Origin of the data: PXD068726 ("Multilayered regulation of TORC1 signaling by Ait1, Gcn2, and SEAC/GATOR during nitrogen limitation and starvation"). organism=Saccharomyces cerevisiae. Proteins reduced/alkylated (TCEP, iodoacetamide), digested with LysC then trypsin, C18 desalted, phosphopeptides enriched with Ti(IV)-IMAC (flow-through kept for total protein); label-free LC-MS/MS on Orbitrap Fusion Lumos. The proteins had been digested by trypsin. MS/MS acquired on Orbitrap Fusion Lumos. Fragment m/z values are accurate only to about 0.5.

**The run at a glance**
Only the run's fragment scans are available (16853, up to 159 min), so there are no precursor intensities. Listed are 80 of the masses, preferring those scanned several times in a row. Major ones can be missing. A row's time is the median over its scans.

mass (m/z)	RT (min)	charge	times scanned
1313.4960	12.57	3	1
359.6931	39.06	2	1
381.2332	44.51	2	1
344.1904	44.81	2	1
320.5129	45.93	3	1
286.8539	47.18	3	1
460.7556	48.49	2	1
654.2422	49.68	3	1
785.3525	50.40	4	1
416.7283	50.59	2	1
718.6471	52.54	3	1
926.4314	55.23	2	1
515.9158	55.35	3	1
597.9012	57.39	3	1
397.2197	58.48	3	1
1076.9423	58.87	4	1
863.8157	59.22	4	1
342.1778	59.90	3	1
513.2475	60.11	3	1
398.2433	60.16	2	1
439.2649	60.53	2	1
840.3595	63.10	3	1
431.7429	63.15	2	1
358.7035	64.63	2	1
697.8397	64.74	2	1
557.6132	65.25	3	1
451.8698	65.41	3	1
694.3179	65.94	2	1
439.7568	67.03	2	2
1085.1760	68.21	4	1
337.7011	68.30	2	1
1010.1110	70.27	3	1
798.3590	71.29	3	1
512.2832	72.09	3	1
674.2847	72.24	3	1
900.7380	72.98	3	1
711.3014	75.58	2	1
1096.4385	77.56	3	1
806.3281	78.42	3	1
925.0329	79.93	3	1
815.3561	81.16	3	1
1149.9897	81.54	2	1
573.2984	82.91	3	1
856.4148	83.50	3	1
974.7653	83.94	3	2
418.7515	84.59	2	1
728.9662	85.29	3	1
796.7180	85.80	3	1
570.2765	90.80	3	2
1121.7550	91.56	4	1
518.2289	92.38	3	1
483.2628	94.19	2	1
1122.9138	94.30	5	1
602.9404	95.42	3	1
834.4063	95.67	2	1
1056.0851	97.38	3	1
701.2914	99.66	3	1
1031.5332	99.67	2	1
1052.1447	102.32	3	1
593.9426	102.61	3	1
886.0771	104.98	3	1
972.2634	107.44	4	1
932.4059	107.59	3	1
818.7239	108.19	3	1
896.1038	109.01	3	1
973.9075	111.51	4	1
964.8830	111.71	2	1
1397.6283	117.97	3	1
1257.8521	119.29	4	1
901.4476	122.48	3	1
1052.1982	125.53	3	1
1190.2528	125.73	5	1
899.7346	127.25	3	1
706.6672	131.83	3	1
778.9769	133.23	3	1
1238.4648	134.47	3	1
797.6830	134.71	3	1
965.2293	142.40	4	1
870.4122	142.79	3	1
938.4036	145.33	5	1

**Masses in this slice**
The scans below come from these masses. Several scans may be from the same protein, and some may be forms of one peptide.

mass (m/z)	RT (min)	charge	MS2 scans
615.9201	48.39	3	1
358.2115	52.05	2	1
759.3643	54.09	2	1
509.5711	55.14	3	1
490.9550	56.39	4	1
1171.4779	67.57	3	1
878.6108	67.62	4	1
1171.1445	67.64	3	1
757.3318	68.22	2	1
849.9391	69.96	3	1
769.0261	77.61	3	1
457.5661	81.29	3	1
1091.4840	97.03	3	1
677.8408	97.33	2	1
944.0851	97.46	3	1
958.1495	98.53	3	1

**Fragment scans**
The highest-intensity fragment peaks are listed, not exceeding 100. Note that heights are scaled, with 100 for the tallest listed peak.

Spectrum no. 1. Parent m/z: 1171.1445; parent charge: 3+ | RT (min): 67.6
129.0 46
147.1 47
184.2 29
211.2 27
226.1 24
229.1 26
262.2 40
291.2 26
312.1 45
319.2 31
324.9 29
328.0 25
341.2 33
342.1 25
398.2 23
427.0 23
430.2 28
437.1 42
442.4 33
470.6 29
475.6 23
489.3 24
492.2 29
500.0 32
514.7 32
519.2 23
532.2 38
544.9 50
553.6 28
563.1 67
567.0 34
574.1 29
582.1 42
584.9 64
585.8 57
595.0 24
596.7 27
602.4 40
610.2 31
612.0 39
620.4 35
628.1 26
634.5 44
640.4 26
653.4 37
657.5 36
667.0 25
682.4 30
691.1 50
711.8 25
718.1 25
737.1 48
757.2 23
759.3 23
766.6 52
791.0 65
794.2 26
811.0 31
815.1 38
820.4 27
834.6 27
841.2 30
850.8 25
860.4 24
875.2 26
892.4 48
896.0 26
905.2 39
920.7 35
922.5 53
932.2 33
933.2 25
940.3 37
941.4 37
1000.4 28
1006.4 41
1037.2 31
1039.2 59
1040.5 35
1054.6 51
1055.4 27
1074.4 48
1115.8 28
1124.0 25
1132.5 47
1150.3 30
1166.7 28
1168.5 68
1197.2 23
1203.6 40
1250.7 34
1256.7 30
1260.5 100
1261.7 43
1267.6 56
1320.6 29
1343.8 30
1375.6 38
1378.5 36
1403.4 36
Peak annotations: 147.1 (y1); 262.2 (y2); 319.2 (y3); 563.1 (y5); 691.1 (y6); 820.4 (y7); 1006.4 (y9); 1037.2 (y19 2+); 229.1 (b2); 610.2 (b5); 940.3 (b8); 470.6 (b8 2+); 1054.6 (b9); 1168.5 (b10); 584.9 (b10 2+); 1267.6 (b11); 634.5 (b11 2+); 129.0 (y1-H2O); 430.2 (y4-H2O); 574.1 (y11-H3PO4 2+); 1203.6 (y12-H3PO4); 1260.5 (y13-H3PO4); 1375.6 (y14-H3PO4); 211.2 (b2-H2O); 794.2 (b7-NH3); 1320.6 (b12-H2O); 1261.7 (y13-H3PO4 13C)
Top candidate: EVDEHSNENNVATLNNEEDGGS[Phospho]AGEEKDEGDK, probable; EVDEHSNENNVAT[Phospho]LNNEEDGGSAGEEKDEGDK, outside chance
Protein: ULP1-interacting protein 4 (UIP4, Q08926)

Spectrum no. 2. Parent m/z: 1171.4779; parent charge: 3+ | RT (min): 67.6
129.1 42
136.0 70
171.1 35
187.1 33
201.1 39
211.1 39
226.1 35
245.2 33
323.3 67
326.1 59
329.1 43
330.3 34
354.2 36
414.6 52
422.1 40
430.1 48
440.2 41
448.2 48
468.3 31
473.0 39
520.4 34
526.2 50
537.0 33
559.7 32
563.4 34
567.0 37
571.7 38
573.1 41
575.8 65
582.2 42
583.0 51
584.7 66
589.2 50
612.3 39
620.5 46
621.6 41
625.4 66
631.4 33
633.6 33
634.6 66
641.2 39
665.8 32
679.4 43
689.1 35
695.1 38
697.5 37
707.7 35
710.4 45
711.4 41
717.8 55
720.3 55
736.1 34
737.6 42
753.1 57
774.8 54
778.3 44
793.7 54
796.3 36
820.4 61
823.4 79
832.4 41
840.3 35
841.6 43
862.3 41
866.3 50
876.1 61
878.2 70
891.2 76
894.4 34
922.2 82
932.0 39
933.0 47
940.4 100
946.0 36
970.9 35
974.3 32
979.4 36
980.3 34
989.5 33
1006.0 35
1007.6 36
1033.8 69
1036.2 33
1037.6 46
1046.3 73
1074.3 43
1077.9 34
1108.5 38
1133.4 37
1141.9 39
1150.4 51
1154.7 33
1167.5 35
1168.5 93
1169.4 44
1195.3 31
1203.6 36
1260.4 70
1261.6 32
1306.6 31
Peak annotations: 448.2 (y4); 563.4 (y5); 820.4 (y7); 866.3 (y16 2+); 940.4 (b8); 1168.5 (b10); 891.2 (b16 2+); 201.1 (a2); 1169.4 (b10 13C)
Top candidate: EVDEHSNENNVATLNNEEDGGS[Phospho]AGEEKDEGDK via the M+1 peak, probable; EVDEHSNENNVAT[Phospho]LNNEEDGGSAGEEKDEGDK via the M+1 peak, outside chance
Protein: ULP1-interacting protein 4 (UIP4, Q08926)

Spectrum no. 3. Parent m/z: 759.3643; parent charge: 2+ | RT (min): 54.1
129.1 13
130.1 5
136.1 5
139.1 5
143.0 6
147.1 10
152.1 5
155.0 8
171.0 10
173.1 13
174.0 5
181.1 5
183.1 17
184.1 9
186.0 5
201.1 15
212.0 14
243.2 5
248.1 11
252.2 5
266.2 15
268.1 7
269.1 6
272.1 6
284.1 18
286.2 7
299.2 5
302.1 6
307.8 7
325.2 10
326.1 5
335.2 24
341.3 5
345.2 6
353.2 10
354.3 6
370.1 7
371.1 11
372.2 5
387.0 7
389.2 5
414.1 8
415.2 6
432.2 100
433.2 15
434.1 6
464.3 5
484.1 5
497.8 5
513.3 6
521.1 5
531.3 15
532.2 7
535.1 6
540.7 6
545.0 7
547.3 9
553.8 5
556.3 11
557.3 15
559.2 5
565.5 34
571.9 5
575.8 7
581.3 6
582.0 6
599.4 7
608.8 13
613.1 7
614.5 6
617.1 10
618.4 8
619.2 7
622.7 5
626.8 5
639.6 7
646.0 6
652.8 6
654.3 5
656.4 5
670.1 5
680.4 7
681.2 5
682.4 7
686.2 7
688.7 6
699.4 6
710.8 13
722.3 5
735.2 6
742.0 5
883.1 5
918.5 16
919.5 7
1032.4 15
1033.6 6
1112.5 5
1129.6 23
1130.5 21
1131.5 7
Peak annotations: 147.1 (y1); 248.1 (y2); 335.2 (y3); 432.2 (y4); 531.3 (y5); 918.5 (y9); 1032.4 (y10); 1129.6 (y11); 565.5 (y11 2+); 608.8 (y12 2+); 201.1 (b2); 302.1 (b3); 389.2 (b4); 129.1 (y1-H2O); 513.3 (y5-H2O); 1112.5 (y11-NH3); 556.3 (y11-H2O 2+); 183.1 (b2-H2O); 284.1 (b3-H2O); 371.1 (b4-H2O); 173.1 (a2); 433.2 (y4 13C); 919.5 (y9 13C); 1033.6 (y10 13C); 1130.5 (y11 13C)
Top candidate: EATSPNGTNDVPSTK, secure
Protein: Imidazoleglycerol-phosphate dehydratase (HIS3, P06633)

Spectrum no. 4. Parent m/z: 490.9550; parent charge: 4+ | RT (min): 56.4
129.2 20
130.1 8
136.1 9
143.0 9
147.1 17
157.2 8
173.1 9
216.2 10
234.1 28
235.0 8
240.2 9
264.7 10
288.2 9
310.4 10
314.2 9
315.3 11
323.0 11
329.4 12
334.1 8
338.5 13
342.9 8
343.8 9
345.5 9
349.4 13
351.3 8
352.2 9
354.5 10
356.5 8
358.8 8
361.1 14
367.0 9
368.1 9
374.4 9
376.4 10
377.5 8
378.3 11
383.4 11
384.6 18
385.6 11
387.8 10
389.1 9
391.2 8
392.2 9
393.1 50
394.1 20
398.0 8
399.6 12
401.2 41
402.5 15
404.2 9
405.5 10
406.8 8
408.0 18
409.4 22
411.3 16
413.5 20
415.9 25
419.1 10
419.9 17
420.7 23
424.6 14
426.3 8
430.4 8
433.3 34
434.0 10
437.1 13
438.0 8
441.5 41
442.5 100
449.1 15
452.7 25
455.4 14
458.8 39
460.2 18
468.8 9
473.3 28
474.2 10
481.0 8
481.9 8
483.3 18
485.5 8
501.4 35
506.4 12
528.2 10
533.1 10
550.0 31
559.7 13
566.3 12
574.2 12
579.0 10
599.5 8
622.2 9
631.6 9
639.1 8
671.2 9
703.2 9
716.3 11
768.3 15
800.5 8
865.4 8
Peak annotations: none made
Top candidate: unidentified

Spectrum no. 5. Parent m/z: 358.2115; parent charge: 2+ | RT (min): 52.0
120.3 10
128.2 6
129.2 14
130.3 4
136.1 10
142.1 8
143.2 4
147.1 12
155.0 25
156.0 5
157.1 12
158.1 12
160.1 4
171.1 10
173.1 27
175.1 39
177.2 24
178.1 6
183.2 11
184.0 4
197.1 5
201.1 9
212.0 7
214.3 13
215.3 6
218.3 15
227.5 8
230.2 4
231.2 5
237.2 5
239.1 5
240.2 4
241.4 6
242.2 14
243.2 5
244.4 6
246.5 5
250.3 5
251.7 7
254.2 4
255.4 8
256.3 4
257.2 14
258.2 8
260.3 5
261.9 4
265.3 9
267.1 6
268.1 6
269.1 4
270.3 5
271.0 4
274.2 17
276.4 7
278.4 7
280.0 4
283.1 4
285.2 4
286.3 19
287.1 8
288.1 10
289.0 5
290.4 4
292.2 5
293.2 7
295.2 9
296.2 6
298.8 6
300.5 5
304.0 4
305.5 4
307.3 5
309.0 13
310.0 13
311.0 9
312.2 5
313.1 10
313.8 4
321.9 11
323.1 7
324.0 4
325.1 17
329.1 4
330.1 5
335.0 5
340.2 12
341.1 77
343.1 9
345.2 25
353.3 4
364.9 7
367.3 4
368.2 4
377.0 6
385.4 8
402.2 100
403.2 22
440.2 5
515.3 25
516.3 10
Peak annotations: 175.1 (y1); 274.2 (y2); 345.2 (y3); 402.2 (y4); 515.3 (y5); 201.1 (b2); 157.1 (y1-H2O); 183.2 (b2-H2O); 173.1 (a2); 286.3 (a3); 403.2 (y4 13C); 516.3 (y5 13C)
Top candidate: EALGAVR, secure
Protein: Imidazoleglycerol-phosphate dehydratase (HIS3, P06633)

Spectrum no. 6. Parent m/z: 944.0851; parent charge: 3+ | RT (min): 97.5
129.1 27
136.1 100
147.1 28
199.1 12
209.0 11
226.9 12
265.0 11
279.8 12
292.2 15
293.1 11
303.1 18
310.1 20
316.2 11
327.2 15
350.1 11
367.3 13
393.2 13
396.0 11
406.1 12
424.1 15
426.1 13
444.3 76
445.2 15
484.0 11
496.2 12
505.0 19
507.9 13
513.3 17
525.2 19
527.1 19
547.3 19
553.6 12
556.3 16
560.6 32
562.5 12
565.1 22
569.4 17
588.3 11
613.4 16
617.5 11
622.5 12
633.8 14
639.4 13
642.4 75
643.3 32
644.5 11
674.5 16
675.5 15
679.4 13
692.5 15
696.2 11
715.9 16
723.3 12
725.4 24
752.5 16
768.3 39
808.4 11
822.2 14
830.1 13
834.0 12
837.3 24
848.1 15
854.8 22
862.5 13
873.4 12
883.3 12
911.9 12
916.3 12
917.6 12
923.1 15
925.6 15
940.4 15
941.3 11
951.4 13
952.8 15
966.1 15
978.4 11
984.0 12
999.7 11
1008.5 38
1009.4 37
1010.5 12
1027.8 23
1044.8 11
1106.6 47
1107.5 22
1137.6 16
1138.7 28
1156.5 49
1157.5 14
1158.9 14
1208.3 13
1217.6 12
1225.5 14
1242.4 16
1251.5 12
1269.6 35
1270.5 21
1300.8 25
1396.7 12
Peak annotations: 147.1 (y1); 444.3 (y4); 642.4 (y6); 1106.6 (y10); 310.1 (b3); 424.1 (b4); 525.2 (b5); 768.3 (b7); 883.3 (b8); 940.4 (b9); 1156.5 (b11); 1269.6 (b12); 1242.4 (b22 2+); 129.1 (y1-H2O); 725.4 (y7-H3PO4); 951.4 (y9-H3PO4); 1008.5 (y10-H3PO4); 1137.6 (y11-H3PO4); 1217.6 (y11-H2O); 925.6 (y17-H3PO4 2+); 292.2 (b3-H2O); 1251.5 (b12-H2O); 136.1 (Imm-Y); 445.2 (y4 13C); 643.3 (y6 13C); 941.3 (b9 13C); 1107.5 (y10 13C); 1157.5 (b11 13C); 1270.5 (b12 13C)
Top candidate: TAHNTNEN[Deamidated]GSELYYEGPET[Phospho]PTPSLK, probable
Protein: ULP1-interacting protein 4 (UIP4, Q08926)

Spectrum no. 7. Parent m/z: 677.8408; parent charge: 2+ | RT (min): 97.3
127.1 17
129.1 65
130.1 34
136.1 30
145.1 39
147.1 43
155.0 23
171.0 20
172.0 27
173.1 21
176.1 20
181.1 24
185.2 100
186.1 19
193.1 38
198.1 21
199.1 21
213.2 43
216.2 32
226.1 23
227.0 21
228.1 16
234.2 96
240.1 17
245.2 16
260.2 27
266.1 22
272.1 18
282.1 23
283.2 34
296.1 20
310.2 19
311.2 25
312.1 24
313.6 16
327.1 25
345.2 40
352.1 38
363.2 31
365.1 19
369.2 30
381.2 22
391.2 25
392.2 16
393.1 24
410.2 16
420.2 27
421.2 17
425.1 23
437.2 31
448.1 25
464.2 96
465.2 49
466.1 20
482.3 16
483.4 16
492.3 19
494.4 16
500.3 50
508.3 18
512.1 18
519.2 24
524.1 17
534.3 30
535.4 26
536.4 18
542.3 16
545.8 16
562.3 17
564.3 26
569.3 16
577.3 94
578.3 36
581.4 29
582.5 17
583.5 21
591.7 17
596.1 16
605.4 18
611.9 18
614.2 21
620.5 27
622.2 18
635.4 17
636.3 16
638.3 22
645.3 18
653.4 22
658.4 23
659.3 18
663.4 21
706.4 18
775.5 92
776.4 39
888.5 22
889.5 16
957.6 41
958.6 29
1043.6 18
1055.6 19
Peak annotations: 147.1 (y1); 234.2 (y2); 363.2 (y3); 464.2 (y4); 577.3 (y5); 775.5 (y7); 888.5 (y8); 1055.6 (y9); 172.0 (b2); 129.1 (y1-H2O); 957.6 (y9-H3PO4); 155.0 (b2-NH3); 282.1 (b3-H2O); 283.2 (b3-NH3); 369.2 (b4-H3PO4); 482.3 (b5-H3PO4); 581.4 (b6-H3PO4); 272.1 (a3); 578.3 (y5 13C); 776.4 (y7 13C); 889.5 (y8 13C); 958.6 (y9-H3PO4 13C)
Top candidate: GNQS[Phospho]LVVLTESK, secure
Protein: Aminotriazole resistance protein (ATR1, P13090)

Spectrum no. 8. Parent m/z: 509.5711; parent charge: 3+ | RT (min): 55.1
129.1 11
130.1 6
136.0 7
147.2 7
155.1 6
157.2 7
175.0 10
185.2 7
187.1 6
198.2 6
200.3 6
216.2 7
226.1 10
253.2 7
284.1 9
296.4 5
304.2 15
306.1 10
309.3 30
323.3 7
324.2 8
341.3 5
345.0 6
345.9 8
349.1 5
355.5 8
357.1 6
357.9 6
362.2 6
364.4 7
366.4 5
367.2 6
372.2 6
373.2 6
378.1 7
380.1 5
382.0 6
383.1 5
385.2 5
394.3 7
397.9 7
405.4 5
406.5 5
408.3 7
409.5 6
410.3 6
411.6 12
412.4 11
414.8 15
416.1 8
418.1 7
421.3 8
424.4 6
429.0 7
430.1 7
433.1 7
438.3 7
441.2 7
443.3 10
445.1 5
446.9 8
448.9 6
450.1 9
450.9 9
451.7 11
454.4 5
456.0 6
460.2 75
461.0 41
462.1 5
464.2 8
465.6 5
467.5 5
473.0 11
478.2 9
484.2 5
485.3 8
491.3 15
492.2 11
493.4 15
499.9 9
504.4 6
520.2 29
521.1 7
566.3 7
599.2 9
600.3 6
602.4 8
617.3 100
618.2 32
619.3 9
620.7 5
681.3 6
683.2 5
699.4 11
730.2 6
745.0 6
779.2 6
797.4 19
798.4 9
Peak annotations: 175.0 (y1); 304.2 (y2); 433.1 (y3); 520.2 (y4); 617.3 (y5); 309.3 (y5 2+); 683.2 (b6); 797.4 (b7); 599.2 (y5-H2O); 226.1 (b2-NH3); 484.2 (b5-H3PO4); 464.2 (b4-NH3 or y8-H2O 2+); 521.1 (y4 13C); 618.2 (y5 13C); 798.4 (b7 13C)
Top candidate: KNS[Phospho]ATTNLPSEER, favoured; KNSAT[Phospho]TNLPSEER, outside chance; KNSATT[Phospho]NLPSEER, outside chance
Protein: AP-1-like transcription factor YAP4 (CIN5, P40917)

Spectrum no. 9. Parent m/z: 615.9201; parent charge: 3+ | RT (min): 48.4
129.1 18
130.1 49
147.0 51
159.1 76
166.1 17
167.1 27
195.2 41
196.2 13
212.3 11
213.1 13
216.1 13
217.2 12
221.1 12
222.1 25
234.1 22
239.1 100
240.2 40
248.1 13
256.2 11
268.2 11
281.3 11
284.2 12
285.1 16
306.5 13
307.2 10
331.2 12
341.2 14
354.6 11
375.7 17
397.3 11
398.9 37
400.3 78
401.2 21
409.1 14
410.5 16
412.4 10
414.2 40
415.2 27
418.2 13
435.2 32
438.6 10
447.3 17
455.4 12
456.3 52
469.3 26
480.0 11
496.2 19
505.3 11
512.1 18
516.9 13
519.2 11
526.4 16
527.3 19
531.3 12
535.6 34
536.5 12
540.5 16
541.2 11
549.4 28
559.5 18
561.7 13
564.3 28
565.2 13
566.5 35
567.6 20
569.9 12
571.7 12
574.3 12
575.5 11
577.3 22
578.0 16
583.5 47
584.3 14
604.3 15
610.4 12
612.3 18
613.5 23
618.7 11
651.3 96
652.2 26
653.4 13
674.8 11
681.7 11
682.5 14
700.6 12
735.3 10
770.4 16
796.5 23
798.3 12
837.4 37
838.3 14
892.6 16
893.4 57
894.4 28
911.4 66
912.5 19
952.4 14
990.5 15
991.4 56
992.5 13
Peak annotations: 147.0 (y1); 234.1 (y2); 435.2 (y4); 564.3 (y5); 651.3 (y6); 837.4 (y7); 952.4 (y8); 285.1 (b2); 400.3 (b3); 612.3 (b5); 505.3 (b8 2+); 130.1 (y1-NH3); 216.1 (y2-H2O); 418.2 (y4-NH3); 268.2 (b2-NH3); 341.2 (b6-H3PO4 2+); 398.9 (b7-H3PO4 2+); 911.4 (b8-H3PO4); 456.3 (b8-H3PO4 2+); 549.4 (b9-H3PO4 2+); 129.1 (a1 or y1-H2O); 583.5 (parent-H3PO4 3+); 159.1 (Imm-W); 401.2 (b3 13C); 565.2 (y5 13C); 652.2 (y6 13C); 838.3 (y7 13C); 912.5 (b8-H3PO4 13C)
Top candidate: RKDPDS[Phospho]DDWSESNSK, secure
Protein: Inner nuclear membrane protein SRC1 (SRC1, Q03707)

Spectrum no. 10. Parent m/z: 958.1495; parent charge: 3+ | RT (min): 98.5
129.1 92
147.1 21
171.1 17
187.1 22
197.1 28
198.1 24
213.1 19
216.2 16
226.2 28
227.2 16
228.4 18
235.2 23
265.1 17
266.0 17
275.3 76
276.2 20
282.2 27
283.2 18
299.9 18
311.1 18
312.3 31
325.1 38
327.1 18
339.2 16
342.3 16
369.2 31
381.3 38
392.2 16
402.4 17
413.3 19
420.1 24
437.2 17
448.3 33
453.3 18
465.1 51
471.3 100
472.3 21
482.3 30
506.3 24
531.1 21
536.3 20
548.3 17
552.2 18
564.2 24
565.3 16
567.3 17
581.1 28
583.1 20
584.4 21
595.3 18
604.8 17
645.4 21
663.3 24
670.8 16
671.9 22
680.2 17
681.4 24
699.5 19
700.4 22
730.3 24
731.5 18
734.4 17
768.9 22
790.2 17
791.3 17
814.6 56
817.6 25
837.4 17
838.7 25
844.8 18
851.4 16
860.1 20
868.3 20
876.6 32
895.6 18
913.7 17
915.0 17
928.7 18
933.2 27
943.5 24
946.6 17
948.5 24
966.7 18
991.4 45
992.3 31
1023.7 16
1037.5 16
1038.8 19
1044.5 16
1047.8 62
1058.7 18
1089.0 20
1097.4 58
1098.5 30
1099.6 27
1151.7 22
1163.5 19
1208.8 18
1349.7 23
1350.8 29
Peak annotations: 147.1 (y1); 275.3 (y2); 471.3 (y4); 584.4 (y5); 814.6 (y7); 943.5 (y8); 1058.7 (y9); 1350.8 (y11); 768.9 (y13 2+); 876.6 (y15 2+); 991.4 (y17 2+); 1047.8 (y18 2+); 1097.4 (y19 2+); 129.1 (y1-H2O); 282.2 (b3-H2O); 369.2 (b4-H3PO4); 482.3 (b5-H3PO4); 472.3 (y4 13C)
Top candidate: GNQS[Phospho]LVVLTESKGEYEN[Deamidated]ETELPVKK, uncertain; GNQS[Phospho]LVVLTESKGEYENETELPVKK via the M+1 peak, outside chance
Protein: Aminotriazole resistance protein (ATR1, P13090)

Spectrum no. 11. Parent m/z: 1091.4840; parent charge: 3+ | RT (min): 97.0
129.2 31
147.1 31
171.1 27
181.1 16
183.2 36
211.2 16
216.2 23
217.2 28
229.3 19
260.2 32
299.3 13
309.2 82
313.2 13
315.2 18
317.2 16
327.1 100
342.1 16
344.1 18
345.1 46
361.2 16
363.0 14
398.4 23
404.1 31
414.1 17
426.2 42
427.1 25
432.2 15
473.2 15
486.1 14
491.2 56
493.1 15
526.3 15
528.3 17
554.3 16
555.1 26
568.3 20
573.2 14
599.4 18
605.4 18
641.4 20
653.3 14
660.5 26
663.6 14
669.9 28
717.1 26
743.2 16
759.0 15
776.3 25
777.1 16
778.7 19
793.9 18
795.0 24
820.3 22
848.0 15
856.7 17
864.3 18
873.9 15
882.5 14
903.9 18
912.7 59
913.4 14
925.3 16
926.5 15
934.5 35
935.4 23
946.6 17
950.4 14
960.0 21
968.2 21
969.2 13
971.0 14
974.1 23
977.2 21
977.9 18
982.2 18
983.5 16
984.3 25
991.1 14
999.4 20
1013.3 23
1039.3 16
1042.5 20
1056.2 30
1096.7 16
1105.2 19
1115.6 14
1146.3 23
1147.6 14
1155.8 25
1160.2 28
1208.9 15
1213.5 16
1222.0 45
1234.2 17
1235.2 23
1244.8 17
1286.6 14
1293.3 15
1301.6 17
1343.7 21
Peak annotations: none made
Top candidate: unknown

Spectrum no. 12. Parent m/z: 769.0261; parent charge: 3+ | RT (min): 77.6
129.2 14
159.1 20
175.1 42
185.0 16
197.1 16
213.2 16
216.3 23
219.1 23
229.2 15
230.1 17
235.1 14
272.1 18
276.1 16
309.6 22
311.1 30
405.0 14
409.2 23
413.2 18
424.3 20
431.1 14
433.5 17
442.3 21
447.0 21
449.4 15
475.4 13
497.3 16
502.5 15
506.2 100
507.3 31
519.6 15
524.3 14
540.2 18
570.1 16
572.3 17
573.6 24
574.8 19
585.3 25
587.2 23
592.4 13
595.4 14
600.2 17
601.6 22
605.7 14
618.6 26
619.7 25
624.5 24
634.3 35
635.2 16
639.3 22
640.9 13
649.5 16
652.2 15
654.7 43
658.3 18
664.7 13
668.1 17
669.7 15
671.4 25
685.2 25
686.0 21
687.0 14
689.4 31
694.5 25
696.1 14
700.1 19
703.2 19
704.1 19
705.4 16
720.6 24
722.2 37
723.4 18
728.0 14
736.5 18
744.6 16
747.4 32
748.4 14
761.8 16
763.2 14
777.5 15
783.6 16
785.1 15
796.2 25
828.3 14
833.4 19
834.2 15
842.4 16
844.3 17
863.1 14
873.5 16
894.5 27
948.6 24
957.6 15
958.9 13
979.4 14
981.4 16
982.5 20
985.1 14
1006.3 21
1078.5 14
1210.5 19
Peak annotations: 175.1 (y1); 409.2 (y3); 506.2 (y4); 634.3 (y5); 747.4 (y6); 894.5 (y7); 722.2 (b6); 1210.5 (b11); 689.4 (y12-H2O 2+); 948.6 (b18-H3PO4 2+); 442.3 (b9-H3PO4 2+ or y11 3+); 605.7 (b11 2+ or y10 2+); 981.4 (b9 or y8); 736.5 (parent-H3PO4 3+); 507.3 (y4 13C); 635.2 (y5 13C); 723.4 (b6 13C); 748.4 (y6 13C)
Top candidate: NNS[Phospho]RAVSTANDNSFLQPPHR, probable
Protein: Beta-glucan synthesis-associated protein KRE6 (KRE6, P32486)

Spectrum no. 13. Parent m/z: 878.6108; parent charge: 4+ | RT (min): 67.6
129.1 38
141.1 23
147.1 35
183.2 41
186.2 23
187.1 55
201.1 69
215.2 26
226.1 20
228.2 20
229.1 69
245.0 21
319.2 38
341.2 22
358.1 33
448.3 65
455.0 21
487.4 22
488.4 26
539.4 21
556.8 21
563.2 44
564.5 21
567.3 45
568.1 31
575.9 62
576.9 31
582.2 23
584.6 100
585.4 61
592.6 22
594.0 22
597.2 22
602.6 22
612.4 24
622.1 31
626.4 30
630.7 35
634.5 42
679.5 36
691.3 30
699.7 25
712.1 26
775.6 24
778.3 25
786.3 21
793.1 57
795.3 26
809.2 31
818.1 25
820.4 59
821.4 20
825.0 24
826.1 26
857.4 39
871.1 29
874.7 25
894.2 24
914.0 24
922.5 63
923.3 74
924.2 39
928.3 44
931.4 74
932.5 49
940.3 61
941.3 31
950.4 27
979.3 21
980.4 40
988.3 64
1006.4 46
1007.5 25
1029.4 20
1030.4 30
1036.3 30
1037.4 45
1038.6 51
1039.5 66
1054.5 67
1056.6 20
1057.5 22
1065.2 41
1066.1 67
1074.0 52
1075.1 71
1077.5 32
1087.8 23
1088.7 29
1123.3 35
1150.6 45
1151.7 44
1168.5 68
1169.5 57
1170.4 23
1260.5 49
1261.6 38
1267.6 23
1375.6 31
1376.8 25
The same neutral mass as scan 1, at another charge and at about the same time. The peaks in common include scan 1's b11, b11 2+, y1, y3, y5, y6, y7 and y9.
Peak annotations: 147.1 (y1); 319.2 (y3); 448.3 (y4); 563.2 (y5); 691.3 (y6); 820.4 (y7); 1006.4 (y9); 1077.5 (y10); 539.4 (y10 2+); 923.3 (y17 2+); 980.4 (y18 2+); 1087.8 (y20 2+); 1123.3 (y21 2+); 940.3 (b8); 1054.5 (b9); 1168.5 (b10); 1267.6 (b11); 634.5 (b11 2+); 129.1 (y1-H2O); 602.6 (y12-H3PO4 2+); 1375.6 (y14-H3PO4); 201.1 (a2); 821.4 (y7 13C); 941.3 (b8 13C); 1007.5 (y9 13C); 1169.5 (b10 13C); 1376.8 (y14-H3PO4 13C)
Top candidate: EVDEHSNENNVATLNNEEDGGS[Phospho]AGEEKDEGDK, secure
Protein: ULP1-interacting protein 4 (UIP4, Q08926)

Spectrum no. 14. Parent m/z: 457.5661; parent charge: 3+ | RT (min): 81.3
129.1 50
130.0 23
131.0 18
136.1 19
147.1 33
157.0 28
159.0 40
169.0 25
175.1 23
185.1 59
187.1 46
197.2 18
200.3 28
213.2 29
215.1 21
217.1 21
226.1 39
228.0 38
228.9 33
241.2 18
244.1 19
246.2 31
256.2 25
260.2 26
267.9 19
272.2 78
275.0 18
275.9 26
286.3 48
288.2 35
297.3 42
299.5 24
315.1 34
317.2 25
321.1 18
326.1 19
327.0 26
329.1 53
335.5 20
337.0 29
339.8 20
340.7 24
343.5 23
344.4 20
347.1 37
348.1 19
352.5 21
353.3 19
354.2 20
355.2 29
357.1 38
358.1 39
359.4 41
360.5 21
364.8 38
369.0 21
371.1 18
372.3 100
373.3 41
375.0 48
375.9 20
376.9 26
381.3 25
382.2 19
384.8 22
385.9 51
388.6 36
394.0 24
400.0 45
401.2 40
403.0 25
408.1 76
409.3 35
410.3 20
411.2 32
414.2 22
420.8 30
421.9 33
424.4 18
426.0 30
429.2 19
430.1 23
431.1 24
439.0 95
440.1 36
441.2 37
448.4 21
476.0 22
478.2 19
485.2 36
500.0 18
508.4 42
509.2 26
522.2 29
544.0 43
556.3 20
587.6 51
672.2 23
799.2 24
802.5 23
Peak annotations: 147.1 (y1); 275.0 (y2); 372.3 (y3); 485.2 (y4); 364.8 (y6 2+); 187.1 (b2); 129.1 (y1-H2O); 159.0 (a2)
Top candidate: VSAS[Phospho]FADKLPQK, probable; VS[Phospho]ASFADKLPQK, outside chance
Protein: Inner nuclear membrane protein SRC1 (SRC1, Q03707)

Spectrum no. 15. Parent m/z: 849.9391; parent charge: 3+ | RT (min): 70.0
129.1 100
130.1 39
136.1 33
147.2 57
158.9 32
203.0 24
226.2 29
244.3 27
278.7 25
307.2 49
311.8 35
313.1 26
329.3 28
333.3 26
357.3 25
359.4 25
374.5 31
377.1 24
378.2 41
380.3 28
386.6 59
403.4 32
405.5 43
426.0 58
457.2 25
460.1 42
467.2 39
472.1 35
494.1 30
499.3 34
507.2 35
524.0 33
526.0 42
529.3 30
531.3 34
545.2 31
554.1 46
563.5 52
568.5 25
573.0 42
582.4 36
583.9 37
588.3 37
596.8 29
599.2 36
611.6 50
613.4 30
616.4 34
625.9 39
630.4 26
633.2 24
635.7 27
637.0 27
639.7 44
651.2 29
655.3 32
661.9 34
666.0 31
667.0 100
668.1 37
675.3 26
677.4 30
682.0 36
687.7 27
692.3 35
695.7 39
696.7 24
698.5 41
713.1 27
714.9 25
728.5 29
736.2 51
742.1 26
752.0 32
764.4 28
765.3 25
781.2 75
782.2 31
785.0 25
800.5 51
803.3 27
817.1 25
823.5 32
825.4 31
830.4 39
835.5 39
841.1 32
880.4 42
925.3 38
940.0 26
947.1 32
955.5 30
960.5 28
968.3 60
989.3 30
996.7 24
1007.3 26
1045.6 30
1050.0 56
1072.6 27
Peak annotations: 147.2 (y1); 307.2 (y2); 378.2 (y3); 507.2 (y4); 781.2 (y6); 880.4 (y7); 472.1 (b4); 529.3 (b5); 611.6 (b10 2+); 129.1 (y1-H2O); 742.1 (b13-H3PO4 2+); 1072.6 (b19-H3PO4 2+); 782.2 (y6 13C)
Top candidate: ENNNGS[Phospho]DDES[Phospho]DDESVNC[Carbamidomethyl]EAC[Carbamidomethyl]K, uncertain; ENNNGS[Phospho]DDESDDES[Phospho]VNC[Carbamidomethyl]EAC[Carbamidomethyl]K, outside chance; ENNNGSDDES[Phospho]DDES[Phospho]VNC[Carbamidomethyl]EAC[Carbamidomethyl]K, outside chance
Protein: NAD(+) kinase (UTR1, P21373)

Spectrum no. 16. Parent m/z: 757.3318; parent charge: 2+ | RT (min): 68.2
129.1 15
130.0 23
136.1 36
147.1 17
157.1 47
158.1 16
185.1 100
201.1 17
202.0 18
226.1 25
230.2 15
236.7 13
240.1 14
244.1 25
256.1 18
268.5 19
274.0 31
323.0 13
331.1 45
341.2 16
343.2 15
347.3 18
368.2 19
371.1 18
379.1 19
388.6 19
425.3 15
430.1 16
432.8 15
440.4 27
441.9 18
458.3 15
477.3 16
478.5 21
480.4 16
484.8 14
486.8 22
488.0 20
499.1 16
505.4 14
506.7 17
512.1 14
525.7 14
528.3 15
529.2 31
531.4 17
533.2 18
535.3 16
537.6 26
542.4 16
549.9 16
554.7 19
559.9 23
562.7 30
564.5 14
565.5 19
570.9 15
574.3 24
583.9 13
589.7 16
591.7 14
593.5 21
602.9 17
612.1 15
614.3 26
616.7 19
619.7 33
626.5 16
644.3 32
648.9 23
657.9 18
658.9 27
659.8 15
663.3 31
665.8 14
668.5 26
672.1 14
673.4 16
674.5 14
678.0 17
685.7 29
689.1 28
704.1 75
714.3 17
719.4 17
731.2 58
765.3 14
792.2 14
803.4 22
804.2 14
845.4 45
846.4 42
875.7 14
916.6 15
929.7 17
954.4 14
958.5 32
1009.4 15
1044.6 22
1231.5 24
Peak annotations: 147.1 (y1); 331.1 (y3); 185.1 (b2); 256.1 (b3); 343.2 (b4); 458.3 (b5); 129.1 (y1-H2O); 644.3 (y6-H3PO4); 731.2 (y7-H3PO4); 845.4 (y8-H3PO4); 958.5 (y9-H3PO4); 1231.5 (y12-H3PO4); 157.1 (a2)
Top candidate: IAASDINSDS[Phospho]EPSK, probable; IAASDINS[Phospho]DSEPSK, outside chance
Protein: Ubiquitin carboxyl-terminal hydrolase 13 (UBP13, P38187)

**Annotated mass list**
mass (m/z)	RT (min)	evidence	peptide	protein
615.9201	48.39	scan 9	RKDPDS[Phospho]DDWSESNSK	SRC1
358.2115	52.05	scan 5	EALGAVR	HIS3
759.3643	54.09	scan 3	EATSPNGTNDVPSTK	HIS3
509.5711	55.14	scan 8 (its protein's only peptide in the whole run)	KNS[Phospho]ATTNLPSEER (site uncertain)	CIN5 (rests on one peptide)
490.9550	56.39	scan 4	unknown	-
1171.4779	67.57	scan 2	EVDEHSNENNVATLNNEEDGGS[Phospho]AGEEKDEGDK via the M+1 peak (site uncertain)	UIP4
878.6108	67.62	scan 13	EVDEHSNENNVATLNNEEDGGS[Phospho]AGEEKDEGDK	UIP4
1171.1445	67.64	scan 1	EVDEHSNENNVATLNNEEDGGS[Phospho]AGEEKDEGDK (site uncertain)	UIP4
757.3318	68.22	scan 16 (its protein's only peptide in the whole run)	IAASDINSDS[Phospho]EPSK (site uncertain)	UBP13 (rests on one peptide)
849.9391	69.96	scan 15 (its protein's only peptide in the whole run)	ENNNGS[Phospho]DDES[Phospho]DDESVNC[Carbamidomethyl]EAC[Carbamidomethyl]K (site uncertain)	UTR1 (rests on one peptide)
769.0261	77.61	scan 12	NNS[Phospho]RAVSTANDNSFLQPPHR	KRE6
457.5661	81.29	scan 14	VSAS[Phospho]FADKLPQK (site uncertain)	SRC1
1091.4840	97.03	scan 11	unknown	-
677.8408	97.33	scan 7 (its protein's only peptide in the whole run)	GNQS[Phospho]LVVLTESK	ATR1 (rests on one peptide)
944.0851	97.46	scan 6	TAHNTNEN[Deamidated]GSELYYEGPET[Phospho]PTPSLK	UIP4
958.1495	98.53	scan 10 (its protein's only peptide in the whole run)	GNQS[Phospho]LVVLTESKGEYEN[Deamidated]ETELPVKK (uncertain)	ATR1 (rests on one peptide)

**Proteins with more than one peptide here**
- Scans 1, 2, 6 and 13: 2 peptides of ULP1-interacting protein 4 (UIP4, Q08926). These scans cover residues 77-133 of its 304 residues.
- Scans 3 and 5: 2 peptides of Imidazoleglycerol-phosphate dehydratase (HIS3, P06633). These scans cover residues 106-112 and 202-216 of its 220 residues.
- Scans 7 and 10: 2 peptides of Aminotriazole resistance protein (ATR1, P13090). These scans cover residues 2-26 of its 542 residues.
- Scans 9 and 14: 2 peptides of Inner nuclear membrane protein SRC1 (SRC1, Q03707). These scans cover residues 176-190 and 298-309 of its 834 residues.